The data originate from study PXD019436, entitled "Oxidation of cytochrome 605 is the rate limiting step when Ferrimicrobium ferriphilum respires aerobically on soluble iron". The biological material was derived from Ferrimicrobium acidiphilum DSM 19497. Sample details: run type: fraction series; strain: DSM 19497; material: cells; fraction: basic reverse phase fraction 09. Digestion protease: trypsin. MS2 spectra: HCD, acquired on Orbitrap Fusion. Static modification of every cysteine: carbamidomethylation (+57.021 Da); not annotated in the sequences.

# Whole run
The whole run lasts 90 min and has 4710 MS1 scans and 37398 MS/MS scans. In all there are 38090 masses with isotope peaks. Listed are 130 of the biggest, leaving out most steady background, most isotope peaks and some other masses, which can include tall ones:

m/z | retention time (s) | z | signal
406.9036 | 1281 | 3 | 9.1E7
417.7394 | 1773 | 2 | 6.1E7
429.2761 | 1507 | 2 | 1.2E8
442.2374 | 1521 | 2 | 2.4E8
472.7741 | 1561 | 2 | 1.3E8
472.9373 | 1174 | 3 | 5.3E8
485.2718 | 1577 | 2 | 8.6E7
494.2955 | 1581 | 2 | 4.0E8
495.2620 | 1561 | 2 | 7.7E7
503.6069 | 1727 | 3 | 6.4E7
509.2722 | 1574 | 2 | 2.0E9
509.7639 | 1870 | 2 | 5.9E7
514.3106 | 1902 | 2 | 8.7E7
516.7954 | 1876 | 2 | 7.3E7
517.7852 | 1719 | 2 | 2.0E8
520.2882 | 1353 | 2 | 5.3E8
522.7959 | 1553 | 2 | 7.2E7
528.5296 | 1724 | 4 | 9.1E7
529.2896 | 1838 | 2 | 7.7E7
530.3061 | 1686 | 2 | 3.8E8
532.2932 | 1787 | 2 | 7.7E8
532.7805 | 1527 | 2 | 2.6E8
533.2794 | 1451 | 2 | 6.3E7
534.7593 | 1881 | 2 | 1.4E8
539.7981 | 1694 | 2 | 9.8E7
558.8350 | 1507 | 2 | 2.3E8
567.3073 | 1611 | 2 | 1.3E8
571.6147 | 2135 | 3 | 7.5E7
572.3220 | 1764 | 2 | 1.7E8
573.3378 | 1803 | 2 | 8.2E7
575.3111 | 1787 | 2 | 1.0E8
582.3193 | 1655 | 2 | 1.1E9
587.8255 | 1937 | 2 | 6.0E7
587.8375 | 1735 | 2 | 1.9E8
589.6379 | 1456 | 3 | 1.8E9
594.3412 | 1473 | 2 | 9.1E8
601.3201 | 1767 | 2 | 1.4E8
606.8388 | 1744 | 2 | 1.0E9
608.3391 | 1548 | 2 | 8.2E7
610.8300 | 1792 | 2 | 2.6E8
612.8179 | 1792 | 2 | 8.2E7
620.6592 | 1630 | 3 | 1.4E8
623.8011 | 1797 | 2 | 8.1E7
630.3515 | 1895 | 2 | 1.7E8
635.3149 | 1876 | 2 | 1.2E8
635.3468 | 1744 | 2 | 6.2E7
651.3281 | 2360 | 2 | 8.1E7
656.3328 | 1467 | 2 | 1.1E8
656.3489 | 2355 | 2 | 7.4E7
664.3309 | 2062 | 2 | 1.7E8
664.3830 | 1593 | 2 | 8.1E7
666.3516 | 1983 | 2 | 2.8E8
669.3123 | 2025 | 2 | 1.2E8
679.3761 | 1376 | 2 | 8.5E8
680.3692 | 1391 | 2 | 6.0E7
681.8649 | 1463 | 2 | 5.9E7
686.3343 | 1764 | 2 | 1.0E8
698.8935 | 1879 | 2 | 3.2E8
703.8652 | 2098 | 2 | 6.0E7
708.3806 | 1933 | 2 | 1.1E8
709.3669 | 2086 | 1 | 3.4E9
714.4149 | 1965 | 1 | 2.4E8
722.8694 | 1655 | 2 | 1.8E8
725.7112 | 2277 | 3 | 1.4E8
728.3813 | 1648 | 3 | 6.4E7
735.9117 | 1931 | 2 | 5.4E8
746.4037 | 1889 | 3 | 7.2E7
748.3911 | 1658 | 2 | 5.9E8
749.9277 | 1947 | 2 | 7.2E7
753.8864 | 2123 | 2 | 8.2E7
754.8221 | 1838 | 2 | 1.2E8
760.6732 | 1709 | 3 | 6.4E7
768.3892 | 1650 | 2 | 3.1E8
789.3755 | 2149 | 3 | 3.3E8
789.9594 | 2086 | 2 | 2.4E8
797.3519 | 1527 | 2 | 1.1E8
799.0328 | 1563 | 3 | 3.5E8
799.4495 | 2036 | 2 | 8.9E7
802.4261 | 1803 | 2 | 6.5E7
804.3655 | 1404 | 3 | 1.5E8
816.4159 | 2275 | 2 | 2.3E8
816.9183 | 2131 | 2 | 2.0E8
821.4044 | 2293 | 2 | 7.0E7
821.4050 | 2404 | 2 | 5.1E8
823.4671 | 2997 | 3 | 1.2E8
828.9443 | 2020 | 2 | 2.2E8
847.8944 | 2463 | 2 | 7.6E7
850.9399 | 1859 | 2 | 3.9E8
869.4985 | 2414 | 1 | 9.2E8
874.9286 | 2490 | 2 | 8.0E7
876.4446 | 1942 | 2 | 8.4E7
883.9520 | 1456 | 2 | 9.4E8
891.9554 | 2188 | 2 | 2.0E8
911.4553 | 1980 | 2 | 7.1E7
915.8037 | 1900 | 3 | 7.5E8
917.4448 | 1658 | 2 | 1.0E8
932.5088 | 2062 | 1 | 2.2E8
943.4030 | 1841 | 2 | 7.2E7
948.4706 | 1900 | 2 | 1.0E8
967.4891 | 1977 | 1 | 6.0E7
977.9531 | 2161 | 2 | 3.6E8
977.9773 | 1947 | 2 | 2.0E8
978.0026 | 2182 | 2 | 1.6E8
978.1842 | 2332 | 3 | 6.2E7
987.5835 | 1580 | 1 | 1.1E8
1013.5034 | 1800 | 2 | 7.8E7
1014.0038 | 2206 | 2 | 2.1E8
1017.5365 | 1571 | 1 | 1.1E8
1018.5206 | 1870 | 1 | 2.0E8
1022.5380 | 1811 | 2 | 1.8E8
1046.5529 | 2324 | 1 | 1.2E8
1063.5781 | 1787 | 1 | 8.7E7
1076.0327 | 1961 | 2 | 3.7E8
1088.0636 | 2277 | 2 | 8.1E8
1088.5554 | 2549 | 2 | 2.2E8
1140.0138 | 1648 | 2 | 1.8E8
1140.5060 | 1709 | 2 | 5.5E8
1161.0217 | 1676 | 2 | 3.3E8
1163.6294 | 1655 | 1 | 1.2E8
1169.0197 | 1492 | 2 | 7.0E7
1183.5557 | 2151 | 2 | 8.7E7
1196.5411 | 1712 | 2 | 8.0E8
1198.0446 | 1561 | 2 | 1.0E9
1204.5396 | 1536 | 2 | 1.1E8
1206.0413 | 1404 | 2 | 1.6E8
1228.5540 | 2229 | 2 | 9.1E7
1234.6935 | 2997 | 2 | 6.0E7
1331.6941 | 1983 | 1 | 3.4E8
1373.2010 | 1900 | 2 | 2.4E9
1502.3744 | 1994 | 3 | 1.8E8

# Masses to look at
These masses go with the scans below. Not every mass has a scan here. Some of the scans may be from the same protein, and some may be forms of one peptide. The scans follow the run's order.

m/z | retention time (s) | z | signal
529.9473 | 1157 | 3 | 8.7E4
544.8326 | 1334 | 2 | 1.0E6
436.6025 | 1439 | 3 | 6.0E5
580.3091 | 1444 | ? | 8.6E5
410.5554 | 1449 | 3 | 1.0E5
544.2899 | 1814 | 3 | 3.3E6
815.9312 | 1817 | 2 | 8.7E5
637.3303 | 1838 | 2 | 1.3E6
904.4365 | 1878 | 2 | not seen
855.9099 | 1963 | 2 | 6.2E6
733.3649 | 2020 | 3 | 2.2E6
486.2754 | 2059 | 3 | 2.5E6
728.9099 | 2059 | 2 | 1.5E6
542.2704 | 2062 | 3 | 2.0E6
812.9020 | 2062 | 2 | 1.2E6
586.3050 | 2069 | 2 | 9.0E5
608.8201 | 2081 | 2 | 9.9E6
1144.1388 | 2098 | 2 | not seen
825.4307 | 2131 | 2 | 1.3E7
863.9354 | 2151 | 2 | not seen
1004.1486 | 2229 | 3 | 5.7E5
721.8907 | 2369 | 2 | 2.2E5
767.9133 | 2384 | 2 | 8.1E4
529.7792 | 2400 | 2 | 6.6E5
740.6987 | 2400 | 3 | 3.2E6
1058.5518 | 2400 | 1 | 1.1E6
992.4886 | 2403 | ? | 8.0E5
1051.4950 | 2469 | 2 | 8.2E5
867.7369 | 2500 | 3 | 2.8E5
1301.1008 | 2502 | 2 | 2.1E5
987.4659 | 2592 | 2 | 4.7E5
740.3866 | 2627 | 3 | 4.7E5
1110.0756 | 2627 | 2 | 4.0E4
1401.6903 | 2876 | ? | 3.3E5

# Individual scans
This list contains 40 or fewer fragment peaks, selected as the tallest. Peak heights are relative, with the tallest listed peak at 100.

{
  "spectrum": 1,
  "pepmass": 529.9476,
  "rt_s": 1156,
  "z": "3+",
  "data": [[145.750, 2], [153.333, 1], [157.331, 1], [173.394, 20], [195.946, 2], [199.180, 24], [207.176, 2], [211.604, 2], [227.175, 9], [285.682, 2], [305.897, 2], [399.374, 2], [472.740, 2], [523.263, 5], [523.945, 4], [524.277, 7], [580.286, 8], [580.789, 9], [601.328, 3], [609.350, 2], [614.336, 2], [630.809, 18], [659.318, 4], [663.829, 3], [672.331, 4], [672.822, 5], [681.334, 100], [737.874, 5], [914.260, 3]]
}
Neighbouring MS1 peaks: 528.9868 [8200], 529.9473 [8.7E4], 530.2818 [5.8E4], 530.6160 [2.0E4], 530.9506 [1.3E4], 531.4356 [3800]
Call: LITTNTSCAPTRPR
Assignment confidence: very likely, 90%
Protein: Hyaluronan synthase (hyaD1, A0A0D8FVD0)
Fragment annotation: 472.740 = y8++, 523.263 = y9++, 580.286 = y10++, 630.809 = y11++, 681.334 = y12++, 737.874 = y13++, 227.175 = b2+, 609.350 = y5-NH3+, 672.331 = y12-H2O++, 672.822 = y12-NH3++, 199.180 = a2+, 523.945 = p-H2O+++, 524.277 = p-H2O+++ isotope, 580.789 = y10++ isotope

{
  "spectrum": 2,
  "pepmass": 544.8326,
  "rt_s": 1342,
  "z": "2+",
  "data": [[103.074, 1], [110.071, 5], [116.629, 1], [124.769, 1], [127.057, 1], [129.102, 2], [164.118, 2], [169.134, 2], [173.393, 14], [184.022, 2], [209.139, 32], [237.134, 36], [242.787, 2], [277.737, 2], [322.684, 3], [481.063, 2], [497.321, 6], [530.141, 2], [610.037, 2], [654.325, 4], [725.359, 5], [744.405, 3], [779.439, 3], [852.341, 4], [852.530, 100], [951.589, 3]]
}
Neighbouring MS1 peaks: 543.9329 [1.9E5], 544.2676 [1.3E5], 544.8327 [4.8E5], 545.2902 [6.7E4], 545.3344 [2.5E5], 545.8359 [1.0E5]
Call: unidentified

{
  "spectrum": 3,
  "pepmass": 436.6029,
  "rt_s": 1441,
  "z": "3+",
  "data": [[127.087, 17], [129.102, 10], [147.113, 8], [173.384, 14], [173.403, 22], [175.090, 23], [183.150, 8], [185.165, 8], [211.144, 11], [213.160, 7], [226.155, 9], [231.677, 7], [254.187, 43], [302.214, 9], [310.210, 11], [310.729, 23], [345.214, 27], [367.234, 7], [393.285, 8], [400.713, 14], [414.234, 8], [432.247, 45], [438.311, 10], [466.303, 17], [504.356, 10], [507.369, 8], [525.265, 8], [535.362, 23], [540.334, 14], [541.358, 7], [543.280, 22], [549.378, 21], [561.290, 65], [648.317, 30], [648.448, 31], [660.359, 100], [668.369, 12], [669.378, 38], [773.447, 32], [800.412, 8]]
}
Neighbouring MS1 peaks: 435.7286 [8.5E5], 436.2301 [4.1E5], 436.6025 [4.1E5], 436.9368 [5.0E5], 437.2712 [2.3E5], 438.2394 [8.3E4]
Call: PKPLVIVESPTK
Assignment confidence: near certain, 99%
Protein: DNA topoisomerase 1 (topA, A0A0D8FUM1)
Fragment annotation: 147.113 = y1+, 345.214 = y3+, 432.247 = y4+, 561.290 = y5+, 660.359 = y6+, 773.447 = y7+, 226.155 = b2+, 535.362 = b5+, 648.448 = b6+, 129.102 = y1-H2O+, 414.234 = y4-H2O+, 543.280 = y5-H2O+, 507.369 = a5+, 183.150 = PL-CO internal, 185.165 = LV-CO internal, 211.144 = PL internal, 213.160 = LV internal, 438.311 = KPLV internal

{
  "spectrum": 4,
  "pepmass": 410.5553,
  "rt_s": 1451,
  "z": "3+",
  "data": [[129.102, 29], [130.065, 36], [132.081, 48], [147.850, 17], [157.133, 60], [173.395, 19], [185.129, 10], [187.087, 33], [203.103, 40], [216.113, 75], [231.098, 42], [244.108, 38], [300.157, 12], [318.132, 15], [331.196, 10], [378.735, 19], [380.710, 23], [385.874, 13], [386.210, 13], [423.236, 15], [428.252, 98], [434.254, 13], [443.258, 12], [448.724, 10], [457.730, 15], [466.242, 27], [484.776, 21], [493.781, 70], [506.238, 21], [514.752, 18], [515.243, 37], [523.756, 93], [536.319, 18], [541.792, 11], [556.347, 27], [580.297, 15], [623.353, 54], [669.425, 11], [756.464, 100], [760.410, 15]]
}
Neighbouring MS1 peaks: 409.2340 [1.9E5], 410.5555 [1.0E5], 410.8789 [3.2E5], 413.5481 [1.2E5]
Call: GWTESLKPPSK
Assignment confidence: near certain, 99%
Protein: Transposase DDE domain protein (FEAC_27490, A0A0D8FRB5)
Fragment annotation: 331.196 = y3+, 428.252 = y4+, 556.347 = y5+, 669.425 = y6+, 756.464 = y7+, 378.735 = y7++, 443.258 = y8++, 493.781 = y9++, 244.108 = b2+, 129.102 = y1-H2O+, 434.254 = y8-H2O++, 484.776 = y9-H2O++, 216.113 = a2+, 318.132 = TES internal

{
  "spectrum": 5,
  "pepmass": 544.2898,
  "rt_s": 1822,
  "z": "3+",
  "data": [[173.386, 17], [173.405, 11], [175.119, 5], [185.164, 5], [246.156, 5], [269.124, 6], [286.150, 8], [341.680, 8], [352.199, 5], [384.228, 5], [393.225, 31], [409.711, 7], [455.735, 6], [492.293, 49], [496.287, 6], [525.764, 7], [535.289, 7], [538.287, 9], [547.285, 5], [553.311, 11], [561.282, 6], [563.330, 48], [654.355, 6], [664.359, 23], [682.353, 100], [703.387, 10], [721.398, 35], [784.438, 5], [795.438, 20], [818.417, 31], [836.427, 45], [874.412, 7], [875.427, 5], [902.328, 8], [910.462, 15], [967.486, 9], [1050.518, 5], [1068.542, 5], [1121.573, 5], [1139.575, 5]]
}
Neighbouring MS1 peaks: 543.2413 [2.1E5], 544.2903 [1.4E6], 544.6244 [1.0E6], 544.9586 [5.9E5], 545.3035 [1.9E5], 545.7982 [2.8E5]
Call: ERPLGEIDGTAVFAR
Assignment confidence: near certain, 99%
Protein: DNA topoisomerase 1 (topA, A0A0D8FUM1)
Fragment annotation: 175.119 = y1+, 246.156 = y2+, 393.225 = y3+, 492.293 = y4+, 563.330 = y5+, 721.398 = y7+, 836.427 = y8+, 286.150 = b2+, 496.287 = b4+, 553.311 = b5+, 682.353 = b6+, 341.680 = b6++, 795.438 = b7+, 910.462 = b8+, 455.735 = b8++, 967.486 = b9+, 1068.542 = b10+, 1139.575 = b11+, 703.387 = y7-H2O+, 352.199 = y7-H2O++, 818.417 = y8-H2O+, 409.711 = y8-H2O++, 664.359 = y13-H2O++, 269.124 = b2-NH3+, 1050.518 = b10-H2O+, 525.764 = b10-H2O++, 561.282 = b11-H2O++, 654.355 = a6+, 538.287 = p-H2O+++

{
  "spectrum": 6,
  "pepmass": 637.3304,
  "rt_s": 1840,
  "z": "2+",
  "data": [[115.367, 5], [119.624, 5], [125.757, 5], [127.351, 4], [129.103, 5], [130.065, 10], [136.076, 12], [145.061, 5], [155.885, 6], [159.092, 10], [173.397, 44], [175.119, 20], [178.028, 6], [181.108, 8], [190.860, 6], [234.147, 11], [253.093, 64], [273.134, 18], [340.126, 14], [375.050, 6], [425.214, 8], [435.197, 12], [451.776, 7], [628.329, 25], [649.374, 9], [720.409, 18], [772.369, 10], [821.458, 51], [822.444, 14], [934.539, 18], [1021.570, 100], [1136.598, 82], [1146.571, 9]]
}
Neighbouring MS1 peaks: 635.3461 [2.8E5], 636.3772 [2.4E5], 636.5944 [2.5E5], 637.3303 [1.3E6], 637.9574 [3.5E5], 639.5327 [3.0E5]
Call: HDSITAFIVDR
Assignment confidence: near certain, 99%
Protein: Acyl-CoA dehydrogenase (mmgC3, A0A0D8FUZ2)
Fragment annotation: 175.119 = y1+, 649.374 = y5+, 720.409 = y6+, 821.458 = y7+, 934.539 = y8+, 1021.570 = y9+, 1136.598 = y10+, 253.093 = b2+, 340.126 = b3+, 772.369 = b7+, 435.197 = b4-H2O+, 628.329 = p-H2O++

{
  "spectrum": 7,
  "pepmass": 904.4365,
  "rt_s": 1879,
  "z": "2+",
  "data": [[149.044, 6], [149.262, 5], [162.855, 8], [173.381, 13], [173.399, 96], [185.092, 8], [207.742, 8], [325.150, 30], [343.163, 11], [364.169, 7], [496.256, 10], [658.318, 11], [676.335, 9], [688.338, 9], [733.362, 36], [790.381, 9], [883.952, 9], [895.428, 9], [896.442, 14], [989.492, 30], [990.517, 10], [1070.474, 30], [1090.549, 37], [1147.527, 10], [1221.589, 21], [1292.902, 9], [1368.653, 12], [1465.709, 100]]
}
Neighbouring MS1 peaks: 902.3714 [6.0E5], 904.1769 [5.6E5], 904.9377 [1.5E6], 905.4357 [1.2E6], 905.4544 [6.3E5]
Call: SPSAPFMTSTLQQEAGR
Assignment confidence: very likely, 90%
Protein: DNA topoisomerase 1 (topA, A0A0D8FUM1)
Fragment annotation: 688.338 = y6+, 989.492 = y9+, 1090.549 = y10+, 1221.589 = y11+, 1368.653 = y12+, 1465.709 = y13+, 733.362 = y13++, 185.092 = b2+, 343.163 = b4+, 325.150 = b4-H2O+, 895.428 = p-H2O++

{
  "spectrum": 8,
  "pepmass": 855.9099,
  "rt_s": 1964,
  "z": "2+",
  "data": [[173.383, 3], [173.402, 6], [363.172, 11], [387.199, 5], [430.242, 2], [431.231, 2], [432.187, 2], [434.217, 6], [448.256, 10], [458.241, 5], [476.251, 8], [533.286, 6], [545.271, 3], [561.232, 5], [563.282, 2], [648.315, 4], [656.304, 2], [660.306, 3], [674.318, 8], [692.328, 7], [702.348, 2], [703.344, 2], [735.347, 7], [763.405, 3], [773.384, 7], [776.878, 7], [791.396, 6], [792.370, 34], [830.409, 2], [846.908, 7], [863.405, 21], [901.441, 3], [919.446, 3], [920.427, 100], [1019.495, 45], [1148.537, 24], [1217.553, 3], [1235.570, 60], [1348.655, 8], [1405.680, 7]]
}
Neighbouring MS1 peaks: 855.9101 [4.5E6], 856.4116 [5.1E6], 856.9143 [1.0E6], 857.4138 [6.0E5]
Call: ASFGLSEVGAGSDVAGMR
Assignment confidence: near certain, 99%
Protein: Acyl-CoA dehydrogenase (mmgC3, A0A0D8FUZ2)
Fragment annotation: 434.217 = y4+, 533.286 = y5+, 648.315 = y6+, 735.347 = y7+, 792.370 = y8+, 863.405 = y9+, 920.427 = y10+, 1019.495 = y11+, 1148.537 = y12+, 1235.570 = y13+, 703.344 = y15++, 776.878 = y16++, 363.172 = b4+, 476.251 = b5+, 563.282 = b6+, 692.328 = b7+, 791.396 = b8+, 919.446 = b10+, 1348.655 = b15+, 1405.680 = b16+, 1217.553 = y13-H2O+, 458.241 = b5-H2O+, 545.271 = b6-H2O+, 674.318 = b7-H2O+, 773.384 = b8-H2O+, 830.409 = b9-H2O+, 901.441 = b10-H2O+, 448.256 = a5+, 763.405 = a8+, 846.908 = p-H2O++

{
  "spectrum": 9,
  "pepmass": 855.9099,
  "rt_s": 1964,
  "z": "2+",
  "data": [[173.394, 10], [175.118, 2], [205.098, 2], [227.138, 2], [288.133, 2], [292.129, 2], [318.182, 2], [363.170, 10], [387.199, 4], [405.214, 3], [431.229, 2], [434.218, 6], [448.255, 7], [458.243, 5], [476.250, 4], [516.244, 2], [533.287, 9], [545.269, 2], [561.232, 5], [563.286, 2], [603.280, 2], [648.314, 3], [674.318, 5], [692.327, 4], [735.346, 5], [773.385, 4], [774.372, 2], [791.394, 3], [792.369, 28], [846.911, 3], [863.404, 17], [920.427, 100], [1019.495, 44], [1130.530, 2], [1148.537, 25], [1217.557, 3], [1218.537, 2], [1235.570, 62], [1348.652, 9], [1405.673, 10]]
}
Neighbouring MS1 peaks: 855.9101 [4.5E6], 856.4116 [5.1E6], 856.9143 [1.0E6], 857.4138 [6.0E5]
Same precursor as scan 8 and at about the same time. Shared peaks include that scan's y6+, y7+, y8+, y9+, y10+, y11+, y12+ and y13+.
Call: ASFGLSEVGAGSDVAGMR
Assignment confidence: near certain, 99%
Protein: Acyl-CoA dehydrogenase (mmgC3, A0A0D8FUZ2)
Fragment annotation: 175.118 = y1+, 434.218 = y4+, 533.287 = y5+, 648.314 = y6+, 735.346 = y7+, 792.369 = y8+, 863.404 = y9+, 920.427 = y10+, 1019.495 = y11+, 1148.537 = y12+, 1235.570 = y13+, 363.170 = b4+, 476.250 = b5+, 563.286 = b6+, 692.327 = b7+, 791.394 = b8+, 1405.673 = b16+, 1130.530 = y12-H2O+, 1217.557 = y13-H2O+, 1218.537 = y13-NH3+, 288.133 = b3-H2O+, 458.243 = b5-H2O+, 545.269 = b6-H2O+, 674.318 = b7-H2O+, 773.385 = b8-H2O+, 448.255 = a5+, 846.911 = p-H2O++, 205.098 = FG internal, 292.129 = SFG internal, 318.182 = FGL internal, 405.214 = SFGL internal

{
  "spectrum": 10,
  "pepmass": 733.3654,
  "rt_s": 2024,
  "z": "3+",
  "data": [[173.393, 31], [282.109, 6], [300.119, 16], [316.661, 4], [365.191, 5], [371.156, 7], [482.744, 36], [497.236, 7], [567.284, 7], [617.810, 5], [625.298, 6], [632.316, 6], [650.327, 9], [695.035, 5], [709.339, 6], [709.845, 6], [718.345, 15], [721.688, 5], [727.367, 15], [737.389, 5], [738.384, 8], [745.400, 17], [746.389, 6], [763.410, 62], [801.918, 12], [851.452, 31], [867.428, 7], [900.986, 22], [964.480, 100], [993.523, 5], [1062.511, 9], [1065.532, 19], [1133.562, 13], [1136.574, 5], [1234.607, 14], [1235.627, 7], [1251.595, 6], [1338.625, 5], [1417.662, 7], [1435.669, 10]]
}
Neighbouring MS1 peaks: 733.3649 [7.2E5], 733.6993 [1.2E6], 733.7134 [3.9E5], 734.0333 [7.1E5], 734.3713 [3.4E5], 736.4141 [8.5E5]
Call: HVQPTSLPSDATPELMEFAK
Assignment confidence: near certain, 99%
Protein: Uncharacterized protein (FEAC_02540, A0A0D8FYU5)
Fragment annotation: 625.298 = y5+, 738.384 = y6+, 867.428 = y7+, 964.480 = y8+, 482.744 = y8++, 1065.532 = y9+, 1136.574 = y10+, 1251.595 = y11+, 1338.625 = y12+, 1435.669 = y13+, 718.345 = y13++, 365.191 = b3+, 650.327 = b6+, 763.410 = b7+, 1062.511 = b10+, 1133.562 = b11+, 567.284 = b11++, 1234.607 = b12+, 617.810 = b12++, 1417.662 = y13-H2O+, 709.339 = y13-H2O++, 632.316 = b6-H2O+, 316.661 = b6-H2O++, 745.400 = b7-H2O+, 746.389 = b7-NH3+, 727.367 = p-H2O+++, 282.109 = PSD-H2O internal, 300.119 = PSD internal, 371.156 = PSDA internal, 709.845 = y13-H2O++ isotope

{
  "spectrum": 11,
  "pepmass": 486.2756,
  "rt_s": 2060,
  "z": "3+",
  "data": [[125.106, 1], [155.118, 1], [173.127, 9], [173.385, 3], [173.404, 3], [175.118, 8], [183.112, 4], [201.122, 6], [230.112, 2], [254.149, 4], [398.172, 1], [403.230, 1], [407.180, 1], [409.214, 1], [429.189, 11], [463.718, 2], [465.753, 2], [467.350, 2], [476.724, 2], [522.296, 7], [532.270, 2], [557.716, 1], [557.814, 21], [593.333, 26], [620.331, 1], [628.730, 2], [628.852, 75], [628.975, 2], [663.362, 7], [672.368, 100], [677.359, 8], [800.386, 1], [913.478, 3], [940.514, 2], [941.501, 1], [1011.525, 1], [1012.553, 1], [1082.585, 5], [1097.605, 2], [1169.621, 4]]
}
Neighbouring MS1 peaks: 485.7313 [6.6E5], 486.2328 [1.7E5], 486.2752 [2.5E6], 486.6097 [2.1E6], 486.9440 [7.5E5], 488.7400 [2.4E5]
Call: LSAAAIIREELDR
Assignment confidence: near certain, 99%
Protein: DNA recombination protein RmuC (rmuC, A0A0D8FXR2)
Fragment annotation: 175.118 = y1+, 403.230 = y3+, 532.270 = y4+, 409.214 = y6++, 465.753 = y7++, 522.296 = y8++, 557.814 = y9++, 593.333 = y10++, 628.852 = y11++, 672.368 = y12++, 201.122 = b2+, 800.386 = y6-NH3+, 913.478 = y7-NH3+, 663.362 = y12-H2O++, 183.112 = b2-H2O+, 254.149 = b3-H2O+, 173.127 = a2+, 230.112 = SAA internal

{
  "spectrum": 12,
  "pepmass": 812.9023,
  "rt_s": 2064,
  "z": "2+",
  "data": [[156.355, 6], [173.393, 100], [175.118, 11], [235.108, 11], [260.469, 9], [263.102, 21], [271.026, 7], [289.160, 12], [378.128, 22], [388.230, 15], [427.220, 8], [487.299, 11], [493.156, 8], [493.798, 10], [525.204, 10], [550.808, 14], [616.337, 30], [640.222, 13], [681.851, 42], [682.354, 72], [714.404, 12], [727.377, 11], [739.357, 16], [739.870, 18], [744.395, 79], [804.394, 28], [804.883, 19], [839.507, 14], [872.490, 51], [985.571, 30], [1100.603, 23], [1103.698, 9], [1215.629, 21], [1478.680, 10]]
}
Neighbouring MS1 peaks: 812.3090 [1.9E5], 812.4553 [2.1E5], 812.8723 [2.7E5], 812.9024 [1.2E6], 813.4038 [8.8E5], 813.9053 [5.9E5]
Call: FDFDDLKQEVVNR
Assignment confidence: near certain, 99%
Protein: Uncharacterized protein (FEAC_02510, A0A0D8FY44)
Fragment annotation: 175.118 = y1+, 289.160 = y2+, 388.230 = y3+, 487.299 = y4+, 616.337 = y5+, 744.395 = y6+, 872.490 = y7+, 985.571 = y8+, 1100.603 = y9+, 550.808 = y9++, 1215.629 = y10+, 681.851 = y11++, 739.357 = y12++, 263.102 = b2+, 525.204 = b4+, 640.222 = b5+, 727.377 = y6-NH3+, 235.108 = a2+, 804.394 = p-NH3++, 378.128 = DFD internal, 493.156 = DFDD internal

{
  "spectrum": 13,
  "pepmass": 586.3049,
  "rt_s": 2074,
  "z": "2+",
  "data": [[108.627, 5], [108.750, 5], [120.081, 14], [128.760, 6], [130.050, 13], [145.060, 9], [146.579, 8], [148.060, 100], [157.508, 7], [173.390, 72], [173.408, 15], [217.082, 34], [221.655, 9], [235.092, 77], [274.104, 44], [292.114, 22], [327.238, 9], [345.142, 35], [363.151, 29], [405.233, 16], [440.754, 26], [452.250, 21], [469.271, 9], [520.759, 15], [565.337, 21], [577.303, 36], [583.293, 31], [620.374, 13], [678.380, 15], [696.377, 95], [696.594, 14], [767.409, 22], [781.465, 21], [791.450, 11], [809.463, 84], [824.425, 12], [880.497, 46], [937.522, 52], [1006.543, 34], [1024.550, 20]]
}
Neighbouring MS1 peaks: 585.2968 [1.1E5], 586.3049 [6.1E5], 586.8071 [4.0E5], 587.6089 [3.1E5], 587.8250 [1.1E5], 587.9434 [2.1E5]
Call: LPTGPVMIAGSE
Assignment confidence: very likely, 95%
Protein: Acyl-CoA dehydrogenase (mmgC3, A0A0D8FUZ2)
Fragment annotation: 148.060 = y1+, 235.092 = y2+, 292.114 = y3+, 363.151 = y4+, 565.337 = b6+, 696.377 = b7+, 809.463 = b8+, 880.497 = b9+, 937.522 = b10+, 1024.550 = b11+, 130.050 = y1-H2O+, 217.082 = y2-H2O+, 274.104 = y3-H2O+, 345.142 = y4-H2O+, 791.450 = b8-H2O+, 1006.543 = b11-H2O+, 781.465 = a8+, 577.303 = p-H2O++, 145.060 = GS internal, 452.250 = PTGPV internal, 583.293 = PTGPVM internal

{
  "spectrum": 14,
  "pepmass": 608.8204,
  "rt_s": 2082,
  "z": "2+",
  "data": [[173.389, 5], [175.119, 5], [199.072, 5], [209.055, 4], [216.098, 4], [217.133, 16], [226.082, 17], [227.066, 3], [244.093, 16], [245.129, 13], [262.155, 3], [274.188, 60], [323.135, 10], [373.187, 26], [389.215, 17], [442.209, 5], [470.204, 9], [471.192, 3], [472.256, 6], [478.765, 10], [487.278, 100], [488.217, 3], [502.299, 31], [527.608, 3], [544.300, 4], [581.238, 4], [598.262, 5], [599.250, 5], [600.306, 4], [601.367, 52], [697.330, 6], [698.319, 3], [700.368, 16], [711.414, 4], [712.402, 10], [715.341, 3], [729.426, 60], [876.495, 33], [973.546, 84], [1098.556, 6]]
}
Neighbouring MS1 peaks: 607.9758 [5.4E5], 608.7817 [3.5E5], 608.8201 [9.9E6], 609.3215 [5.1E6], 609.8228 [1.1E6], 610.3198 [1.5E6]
Call: ENPFQVIDVR
Assignment confidence: near certain, 99%
Protein: NAD dependent epimerase/dehydratase family protein (FEAC_21240, A0A0D8FSM1)
Fragment annotation: 175.119 = y1+, 274.188 = y2+, 389.215 = y3+, 502.299 = y4+, 601.367 = y5+, 729.426 = y6+, 876.495 = y7+, 973.546 = y8+, 487.278 = y8++, 544.300 = y9++, 244.093 = b2+, 488.217 = b4+, 715.341 = b6+, 711.414 = y6-H2O+, 712.402 = y6-NH3+, 478.765 = y8-NH3++, 226.082 = b2-H2O+, 227.066 = b2-NH3+, 323.135 = b3-H2O+, 470.204 = b4-H2O+, 471.192 = b4-NH3+, 598.262 = b5-H2O+, 599.250 = b5-NH3+, 697.330 = b6-H2O+, 698.319 = b6-NH3+, 216.098 = a2+, 600.306 = p-NH3++, 217.133 = PF-CO internal, 245.129 = PF internal, 373.187 = PFQ internal, 472.256 = PFQV internal, 700.368 = PFQVID internal

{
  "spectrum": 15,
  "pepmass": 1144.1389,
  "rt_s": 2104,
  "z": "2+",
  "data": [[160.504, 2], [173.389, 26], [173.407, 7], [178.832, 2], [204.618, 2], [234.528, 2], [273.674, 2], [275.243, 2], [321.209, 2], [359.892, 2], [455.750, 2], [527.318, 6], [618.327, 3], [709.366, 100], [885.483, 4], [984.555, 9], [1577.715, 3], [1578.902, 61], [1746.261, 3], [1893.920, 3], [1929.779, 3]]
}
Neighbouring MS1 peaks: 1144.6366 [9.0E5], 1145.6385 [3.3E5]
Call: not identified

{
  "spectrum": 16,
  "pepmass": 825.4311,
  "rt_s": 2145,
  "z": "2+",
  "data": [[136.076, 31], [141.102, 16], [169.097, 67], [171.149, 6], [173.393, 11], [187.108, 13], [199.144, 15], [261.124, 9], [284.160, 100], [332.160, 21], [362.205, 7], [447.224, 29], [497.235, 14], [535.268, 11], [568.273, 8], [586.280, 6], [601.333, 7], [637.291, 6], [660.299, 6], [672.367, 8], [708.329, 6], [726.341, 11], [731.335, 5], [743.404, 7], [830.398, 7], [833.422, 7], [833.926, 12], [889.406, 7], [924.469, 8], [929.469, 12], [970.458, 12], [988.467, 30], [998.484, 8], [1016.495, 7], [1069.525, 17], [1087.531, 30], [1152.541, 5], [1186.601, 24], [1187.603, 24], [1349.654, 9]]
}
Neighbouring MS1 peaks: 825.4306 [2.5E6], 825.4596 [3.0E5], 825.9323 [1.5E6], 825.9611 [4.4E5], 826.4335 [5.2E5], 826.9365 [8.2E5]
Call: none found

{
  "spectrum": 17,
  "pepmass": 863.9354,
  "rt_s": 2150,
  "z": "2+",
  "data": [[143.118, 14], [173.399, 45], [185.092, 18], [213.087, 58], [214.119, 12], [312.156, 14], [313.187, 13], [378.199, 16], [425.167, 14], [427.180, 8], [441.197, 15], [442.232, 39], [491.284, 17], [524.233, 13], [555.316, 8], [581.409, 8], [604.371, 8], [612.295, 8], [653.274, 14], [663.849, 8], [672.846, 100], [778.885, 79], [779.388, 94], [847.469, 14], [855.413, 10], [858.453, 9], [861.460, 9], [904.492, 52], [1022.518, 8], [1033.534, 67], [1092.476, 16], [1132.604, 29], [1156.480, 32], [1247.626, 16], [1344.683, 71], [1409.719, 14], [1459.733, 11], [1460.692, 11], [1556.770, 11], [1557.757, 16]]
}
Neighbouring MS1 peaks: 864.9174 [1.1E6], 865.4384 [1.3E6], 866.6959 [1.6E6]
Call: AVPDPDVEGGWILSGSK
Assignment confidence: near certain, 99%
Protein: Acyl-CoA dehydrogenase (mmgC3, A0A0D8FUZ2)
Fragment annotation: 378.199 = y4+, 491.284 = y5+, 604.371 = y6+, 847.469 = y8+, 904.492 = y9+, 1033.534 = y10+, 1132.604 = y11+, 1247.626 = y12+, 1344.683 = y13+, 672.846 = y13++, 1556.770 = y15+, 778.885 = y15++, 143.118 = a2+, 185.092 = PD-CO internal, 213.087 = PD internal, 312.156 = VPD internal, 425.167 = PDPD internal, 441.197 = PDVE internal, 524.233 = PDPDV internal, 779.388 = y15++ isotope

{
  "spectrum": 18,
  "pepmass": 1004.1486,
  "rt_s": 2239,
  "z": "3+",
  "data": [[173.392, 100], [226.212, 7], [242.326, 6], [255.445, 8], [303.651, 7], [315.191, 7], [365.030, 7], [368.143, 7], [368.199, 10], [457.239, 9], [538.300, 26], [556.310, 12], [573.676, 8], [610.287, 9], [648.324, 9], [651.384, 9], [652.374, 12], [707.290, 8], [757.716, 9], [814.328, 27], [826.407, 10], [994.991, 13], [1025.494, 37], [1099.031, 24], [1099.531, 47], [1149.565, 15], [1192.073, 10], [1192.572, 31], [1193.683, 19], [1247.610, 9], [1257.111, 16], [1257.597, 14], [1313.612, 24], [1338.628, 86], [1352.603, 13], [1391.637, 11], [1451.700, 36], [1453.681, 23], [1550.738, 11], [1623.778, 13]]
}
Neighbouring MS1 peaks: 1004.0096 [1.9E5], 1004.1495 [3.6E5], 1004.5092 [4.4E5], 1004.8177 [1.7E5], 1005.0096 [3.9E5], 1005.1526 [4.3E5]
Call: EVGVNESVFPLWAGDDPDRNVGAANPER
Assignment confidence: very likely, 90%
Protein: NAD dependent epimerase/dehydratase family protein (FEAC_21240, A0A0D8FSM1)
Fragment annotation: 648.324 = y12++, 1025.494 = y19++, 1099.031 = y20++, 1192.073 = y22++, 1313.612 = y24++, 1391.637 = y26++, 1099.531 = b20++, 1247.610 = y23-H2O++, 610.287 = b6-H2O+

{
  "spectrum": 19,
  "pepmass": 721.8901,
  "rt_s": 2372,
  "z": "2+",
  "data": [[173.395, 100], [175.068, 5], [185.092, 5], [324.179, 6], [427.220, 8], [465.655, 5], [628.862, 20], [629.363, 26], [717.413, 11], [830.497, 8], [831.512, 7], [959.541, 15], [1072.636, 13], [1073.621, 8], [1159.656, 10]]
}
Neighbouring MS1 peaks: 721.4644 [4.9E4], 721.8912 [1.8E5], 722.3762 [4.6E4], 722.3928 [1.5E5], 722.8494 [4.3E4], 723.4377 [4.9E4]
Call: DAPSLEISQ[+0.9840]LLQK
Assignment confidence: toss-up, 50%
Runners-up: DAPSLEISQLLQ[+0.9840]K - toss-up, 45%
The fragments leave the site open.
Protein: UDP-glucose 6-dehydrogenase (tuaD, A0A0D8FUI7)
Fragment annotation, taking the likeliest candidate: 717.413 = y6+, 830.497 = y7+, 959.541 = y8+, 1072.636 = y9+, 1159.656 = y10+, 628.862 = y11++, 427.220 = PSLE internal, 629.363 = y11++ isotope

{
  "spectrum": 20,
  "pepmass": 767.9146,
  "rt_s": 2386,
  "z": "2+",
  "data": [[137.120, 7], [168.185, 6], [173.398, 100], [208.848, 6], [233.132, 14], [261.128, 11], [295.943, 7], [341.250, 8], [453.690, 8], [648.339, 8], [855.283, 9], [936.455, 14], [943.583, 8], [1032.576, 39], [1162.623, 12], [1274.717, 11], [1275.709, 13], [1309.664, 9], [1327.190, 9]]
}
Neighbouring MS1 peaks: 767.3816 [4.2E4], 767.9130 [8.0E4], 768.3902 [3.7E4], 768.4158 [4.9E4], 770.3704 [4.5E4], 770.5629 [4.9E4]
Call: M[+15.9949]ILEPEELILYR
Assignment confidence: toss-up, 60%
Runners-up: none of these - toss-up, 40%
Protein: Oxygen sensor histidine kinase NreB (nreB, A0A0D8FVN6), if the peptide is right
Fragment annotation: 1032.576 = y8+, 1274.717 = y10+, 261.128 = b2+, 233.132 = a2+

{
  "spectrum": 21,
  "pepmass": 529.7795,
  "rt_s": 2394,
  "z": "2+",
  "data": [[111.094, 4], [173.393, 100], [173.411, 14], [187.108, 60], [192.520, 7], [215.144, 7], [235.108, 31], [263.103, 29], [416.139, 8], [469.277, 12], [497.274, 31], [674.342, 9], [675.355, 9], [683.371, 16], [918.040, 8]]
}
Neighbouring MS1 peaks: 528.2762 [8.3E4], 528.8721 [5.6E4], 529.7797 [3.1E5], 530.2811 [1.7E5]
Call: DFLPTGGLAPA
Assignment confidence: very likely, 85%
Runners-up: none of these - long shot, 15%
Protein: DNA topoisomerase 1 (topA, A0A0D8FUM1)
Fragment annotation: 187.108 = y2+, 683.371 = y8+, 263.103 = b2+, 235.108 = a2+, 497.274 = PTGGLA internal

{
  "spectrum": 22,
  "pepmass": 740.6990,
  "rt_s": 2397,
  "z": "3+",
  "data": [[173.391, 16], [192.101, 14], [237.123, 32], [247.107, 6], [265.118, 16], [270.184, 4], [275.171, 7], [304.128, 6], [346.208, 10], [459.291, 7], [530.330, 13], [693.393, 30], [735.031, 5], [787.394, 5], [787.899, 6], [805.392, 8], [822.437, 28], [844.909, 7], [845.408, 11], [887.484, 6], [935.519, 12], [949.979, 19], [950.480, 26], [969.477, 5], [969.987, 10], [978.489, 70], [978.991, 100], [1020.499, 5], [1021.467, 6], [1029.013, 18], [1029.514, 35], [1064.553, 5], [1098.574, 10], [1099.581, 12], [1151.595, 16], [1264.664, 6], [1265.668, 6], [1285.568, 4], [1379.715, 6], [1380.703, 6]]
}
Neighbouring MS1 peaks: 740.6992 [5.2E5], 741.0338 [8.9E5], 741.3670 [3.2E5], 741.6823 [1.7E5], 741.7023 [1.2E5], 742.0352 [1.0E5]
Call: YTGPIDGHDISELEYALAGAK
Assignment confidence: near certain, 99%
Protein: 1-deoxy-D-xylulose-5-phosphate synthase (dxs, A0A0D8FYS9)
Fragment annotation: 275.171 = y3+, 346.208 = y4+, 459.291 = y5+, 530.330 = y6+, 693.393 = y7+, 822.437 = y8+, 935.519 = y9+, 1064.553 = y10+, 1151.595 = y11+, 1379.715 = y13+, 787.394 = y15++, 844.909 = y16++, 949.979 = y18++, 978.489 = y19++, 1029.013 = y20++, 265.118 = b2+, 1285.568 = b12+, 969.477 = y19-H2O++, 1020.499 = y20-NH3++, 247.107 = b2-H2O+, 304.128 = b3-H2O+, 237.123 = a2+, 787.899 = y15++ isotope, 845.408 = y16++ isotope, 950.480 = y18++ isotope, 969.987 = y19-H2O++ isotope, 978.991 = y19++ isotope, 1029.514 = y20++ isotope

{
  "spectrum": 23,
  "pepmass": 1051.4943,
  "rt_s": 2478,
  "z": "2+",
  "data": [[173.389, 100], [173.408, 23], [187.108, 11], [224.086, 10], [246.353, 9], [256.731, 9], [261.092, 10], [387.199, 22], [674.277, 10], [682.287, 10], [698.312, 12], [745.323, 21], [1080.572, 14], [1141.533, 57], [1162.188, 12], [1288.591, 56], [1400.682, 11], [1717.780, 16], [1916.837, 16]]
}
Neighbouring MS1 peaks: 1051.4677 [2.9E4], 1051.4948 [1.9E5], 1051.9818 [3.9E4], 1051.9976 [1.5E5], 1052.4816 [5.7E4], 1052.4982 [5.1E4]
Call: EVGVNESVFPLWAGDDPDR
Assignment confidence: very likely, 90%
Protein: NAD dependent epimerase/dehydratase family protein (FEAC_21240, A0A0D8FSM1)
Fragment annotation: 387.199 = y3+, 674.277 = y6+, 745.323 = y7+, 1141.533 = y10+, 1288.591 = y11+, 1717.780 = y15+, 698.312 = b7-NH3+, 187.108 = SV internal

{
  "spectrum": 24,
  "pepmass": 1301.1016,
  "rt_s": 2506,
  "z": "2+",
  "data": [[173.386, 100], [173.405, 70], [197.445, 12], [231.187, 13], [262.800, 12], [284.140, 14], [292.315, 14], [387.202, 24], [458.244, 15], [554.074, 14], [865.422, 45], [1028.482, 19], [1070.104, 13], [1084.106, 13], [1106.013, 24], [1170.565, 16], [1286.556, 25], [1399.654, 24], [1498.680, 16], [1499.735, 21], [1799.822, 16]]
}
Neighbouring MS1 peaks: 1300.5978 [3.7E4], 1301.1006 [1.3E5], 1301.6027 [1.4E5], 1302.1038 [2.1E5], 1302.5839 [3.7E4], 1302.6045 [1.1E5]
Call: VYEPWQDGQVIEEYPFYAPDR
Assignment confidence: very likely, 90%
Protein: Hyaluronan synthase (hyaD1, A0A0D8FVD0)
Fragment annotation: 387.202 = y3+, 458.244 = y4+, 865.422 = y7+, 1028.482 = y8+, 1286.556 = y10+, 1399.654 = y11+

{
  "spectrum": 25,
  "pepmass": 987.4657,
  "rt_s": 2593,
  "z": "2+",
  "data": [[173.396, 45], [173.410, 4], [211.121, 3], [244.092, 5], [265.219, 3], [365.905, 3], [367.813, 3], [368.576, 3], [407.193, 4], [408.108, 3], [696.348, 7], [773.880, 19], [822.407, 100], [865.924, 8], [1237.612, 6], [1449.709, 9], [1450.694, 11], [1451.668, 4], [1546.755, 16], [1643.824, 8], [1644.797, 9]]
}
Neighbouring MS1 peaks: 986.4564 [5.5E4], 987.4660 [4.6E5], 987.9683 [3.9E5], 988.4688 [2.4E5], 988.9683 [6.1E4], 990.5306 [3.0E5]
Call: DQSPPPDGEELITFWSR
Assignment confidence: very likely, 90%
Protein: Hyaluronan synthase (hyaD1, A0A0D8FVD0)
Fragment annotation: 696.348 = y5+, 1237.612 = y10+, 1449.709 = y12+, 1546.755 = y13+, 773.880 = y13++, 822.407 = y14++, 865.924 = y15++, 244.092 = b2+, 407.193 = PPPD internal

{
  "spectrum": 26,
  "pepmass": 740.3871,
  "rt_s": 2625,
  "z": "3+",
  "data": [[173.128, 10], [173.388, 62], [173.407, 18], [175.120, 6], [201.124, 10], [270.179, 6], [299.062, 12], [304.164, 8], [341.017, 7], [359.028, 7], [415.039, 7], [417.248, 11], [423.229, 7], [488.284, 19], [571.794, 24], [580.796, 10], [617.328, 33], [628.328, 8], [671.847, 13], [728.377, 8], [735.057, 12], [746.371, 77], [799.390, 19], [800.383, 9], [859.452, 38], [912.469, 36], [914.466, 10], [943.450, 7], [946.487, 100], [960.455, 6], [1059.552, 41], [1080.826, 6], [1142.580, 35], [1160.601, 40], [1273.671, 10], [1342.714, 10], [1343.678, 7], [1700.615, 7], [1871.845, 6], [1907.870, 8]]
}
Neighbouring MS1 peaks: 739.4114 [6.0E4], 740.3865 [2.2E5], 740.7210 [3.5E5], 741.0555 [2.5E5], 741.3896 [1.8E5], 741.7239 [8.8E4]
Call: SLDKPEEIFTISLEEAIER
Assignment confidence: near certain, 99%
Protein: DNA topoisomerase 1 (topA, A0A0D8FUM1)
Fragment annotation: 175.120 = y1+, 304.164 = y2+, 417.248 = y3+, 488.284 = y4+, 617.328 = y5+, 746.371 = y6+, 859.452 = y7+, 946.487 = y8+, 201.124 = b2+, 799.390 = b7+, 912.469 = b8+, 1059.552 = b9+, 1160.601 = b10+, 580.796 = b10++, 1273.671 = b11+, 1142.580 = b10-H2O+, 571.794 = b10-H2O++, 628.328 = b11-H2O++, 1343.678 = b12-NH3+, 671.847 = b12-H2O++, 173.128 = a2+

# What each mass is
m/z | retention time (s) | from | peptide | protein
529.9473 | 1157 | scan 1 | LITTNTSCAPTRPR | hyaD1
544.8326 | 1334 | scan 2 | unknown | -
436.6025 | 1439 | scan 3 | PKPLVIVESPTK | topA
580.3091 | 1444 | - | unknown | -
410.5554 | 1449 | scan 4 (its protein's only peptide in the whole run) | GWTESLKPPSK | Transposase DDE domain protein (A0A0D8FRB5) (rests on one peptide)
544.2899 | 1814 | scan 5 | ERPLGEIDGTAVFAR | topA
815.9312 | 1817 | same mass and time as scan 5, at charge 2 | ERPLGEIDGTAVFAR | topA
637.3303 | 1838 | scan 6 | HDSITAFIVDR | mmgC3
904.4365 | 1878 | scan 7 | SPSAPFMTSTLQQEAGR | topA
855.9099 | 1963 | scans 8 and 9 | ASFGLSEVGAGSDVAGMR | mmgC3
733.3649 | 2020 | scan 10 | HVQPTSLPSDATPELMEFAK | Uncharacterized protein (A0A0D8FYU5)
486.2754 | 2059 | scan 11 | LSAAAIIREELDR | rmuC
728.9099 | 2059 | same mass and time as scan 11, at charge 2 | LSAAAIIREELDR | rmuC
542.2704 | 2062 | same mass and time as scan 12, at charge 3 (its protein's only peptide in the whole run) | FDFDDLKQEVVNR | Uncharacterized protein (A0A0D8FY44) (rests on one peptide)
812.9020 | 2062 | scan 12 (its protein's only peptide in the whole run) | FDFDDLKQEVVNR | Uncharacterized protein (A0A0D8FY44) (rests on one peptide)
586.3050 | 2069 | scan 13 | LPTGPVMIAGSE | mmgC3
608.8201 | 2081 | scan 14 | ENPFQVIDVR | NAD dependent epimerase/dehydratase family protein (A0A0D8FSM1)
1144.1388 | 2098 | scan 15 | unknown | -
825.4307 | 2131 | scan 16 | unknown | -
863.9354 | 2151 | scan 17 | AVPDPDVEGGWILSGSK | mmgC3
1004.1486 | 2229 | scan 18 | EVGVNESVFPLWAGDDPDRNVGAANPER | NAD dependent epimerase/dehydratase family protein (A0A0D8FSM1)
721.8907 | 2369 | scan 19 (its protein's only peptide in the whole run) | DAPSLEISQ[+0.9840]LLQK (site uncertain) | tuaD (rests on one peptide)
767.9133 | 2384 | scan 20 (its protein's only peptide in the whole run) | M[+15.9949]ILEPEELILYR (uncertain) | nreB, if the peptide is right (rests on one peptide)
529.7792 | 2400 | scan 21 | DFLPTGGLAPA | topA
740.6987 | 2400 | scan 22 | YTGPIDGHDISELEYALAGAK | dxs
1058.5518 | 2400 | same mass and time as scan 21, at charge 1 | DFLPTGGLAPA | topA
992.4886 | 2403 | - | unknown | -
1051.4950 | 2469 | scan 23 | EVGVNESVFPLWAGDDPDR | NAD dependent epimerase/dehydratase family protein (A0A0D8FSM1)
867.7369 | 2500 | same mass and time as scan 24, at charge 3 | VYEPWQDGQVIEEYPFYAPDR | hyaD1
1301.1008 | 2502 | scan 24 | VYEPWQDGQVIEEYPFYAPDR | hyaD1
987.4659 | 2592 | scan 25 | DQSPPPDGEELITFWSR | hyaD1
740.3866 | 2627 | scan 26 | SLDKPEEIFTISLEEAIER | topA
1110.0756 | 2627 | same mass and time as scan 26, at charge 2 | SLDKPEEIFTISLEEAIER | topA
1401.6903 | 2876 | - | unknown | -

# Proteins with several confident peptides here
- Scans 1, 24 and 25: 3 peptides of Hyaluronan synthase (hyaD1, A0A0D8FVD0). These scans cover residues 601-617 and 632-666 of its 791 residues.
- Scans 3, 5, 7, 21 and 26: 5 peptides of DNA topoisomerase 1 (topA, A0A0D8FUM1). These scans cover residues 2-13, 236-246, 285-301, 677-691 and 767-785 of its 862 residues.
- Scans 6, 8, 9, 13 and 17: 4 peptides of Acyl-CoA dehydrogenase (mmgC3, A0A0D8FUZ2). These scans cover residues 92-103, 120-137, 140-156 and 182-192 of its 391 residues.
- Scans 14, 18 and 23: 3 peptides of NAD dependent epimerase/dehydratase family protein (FEAC_21240, A0A0D8FSM1). These scans cover residues 187-196 and 253-280 of its 333 residues.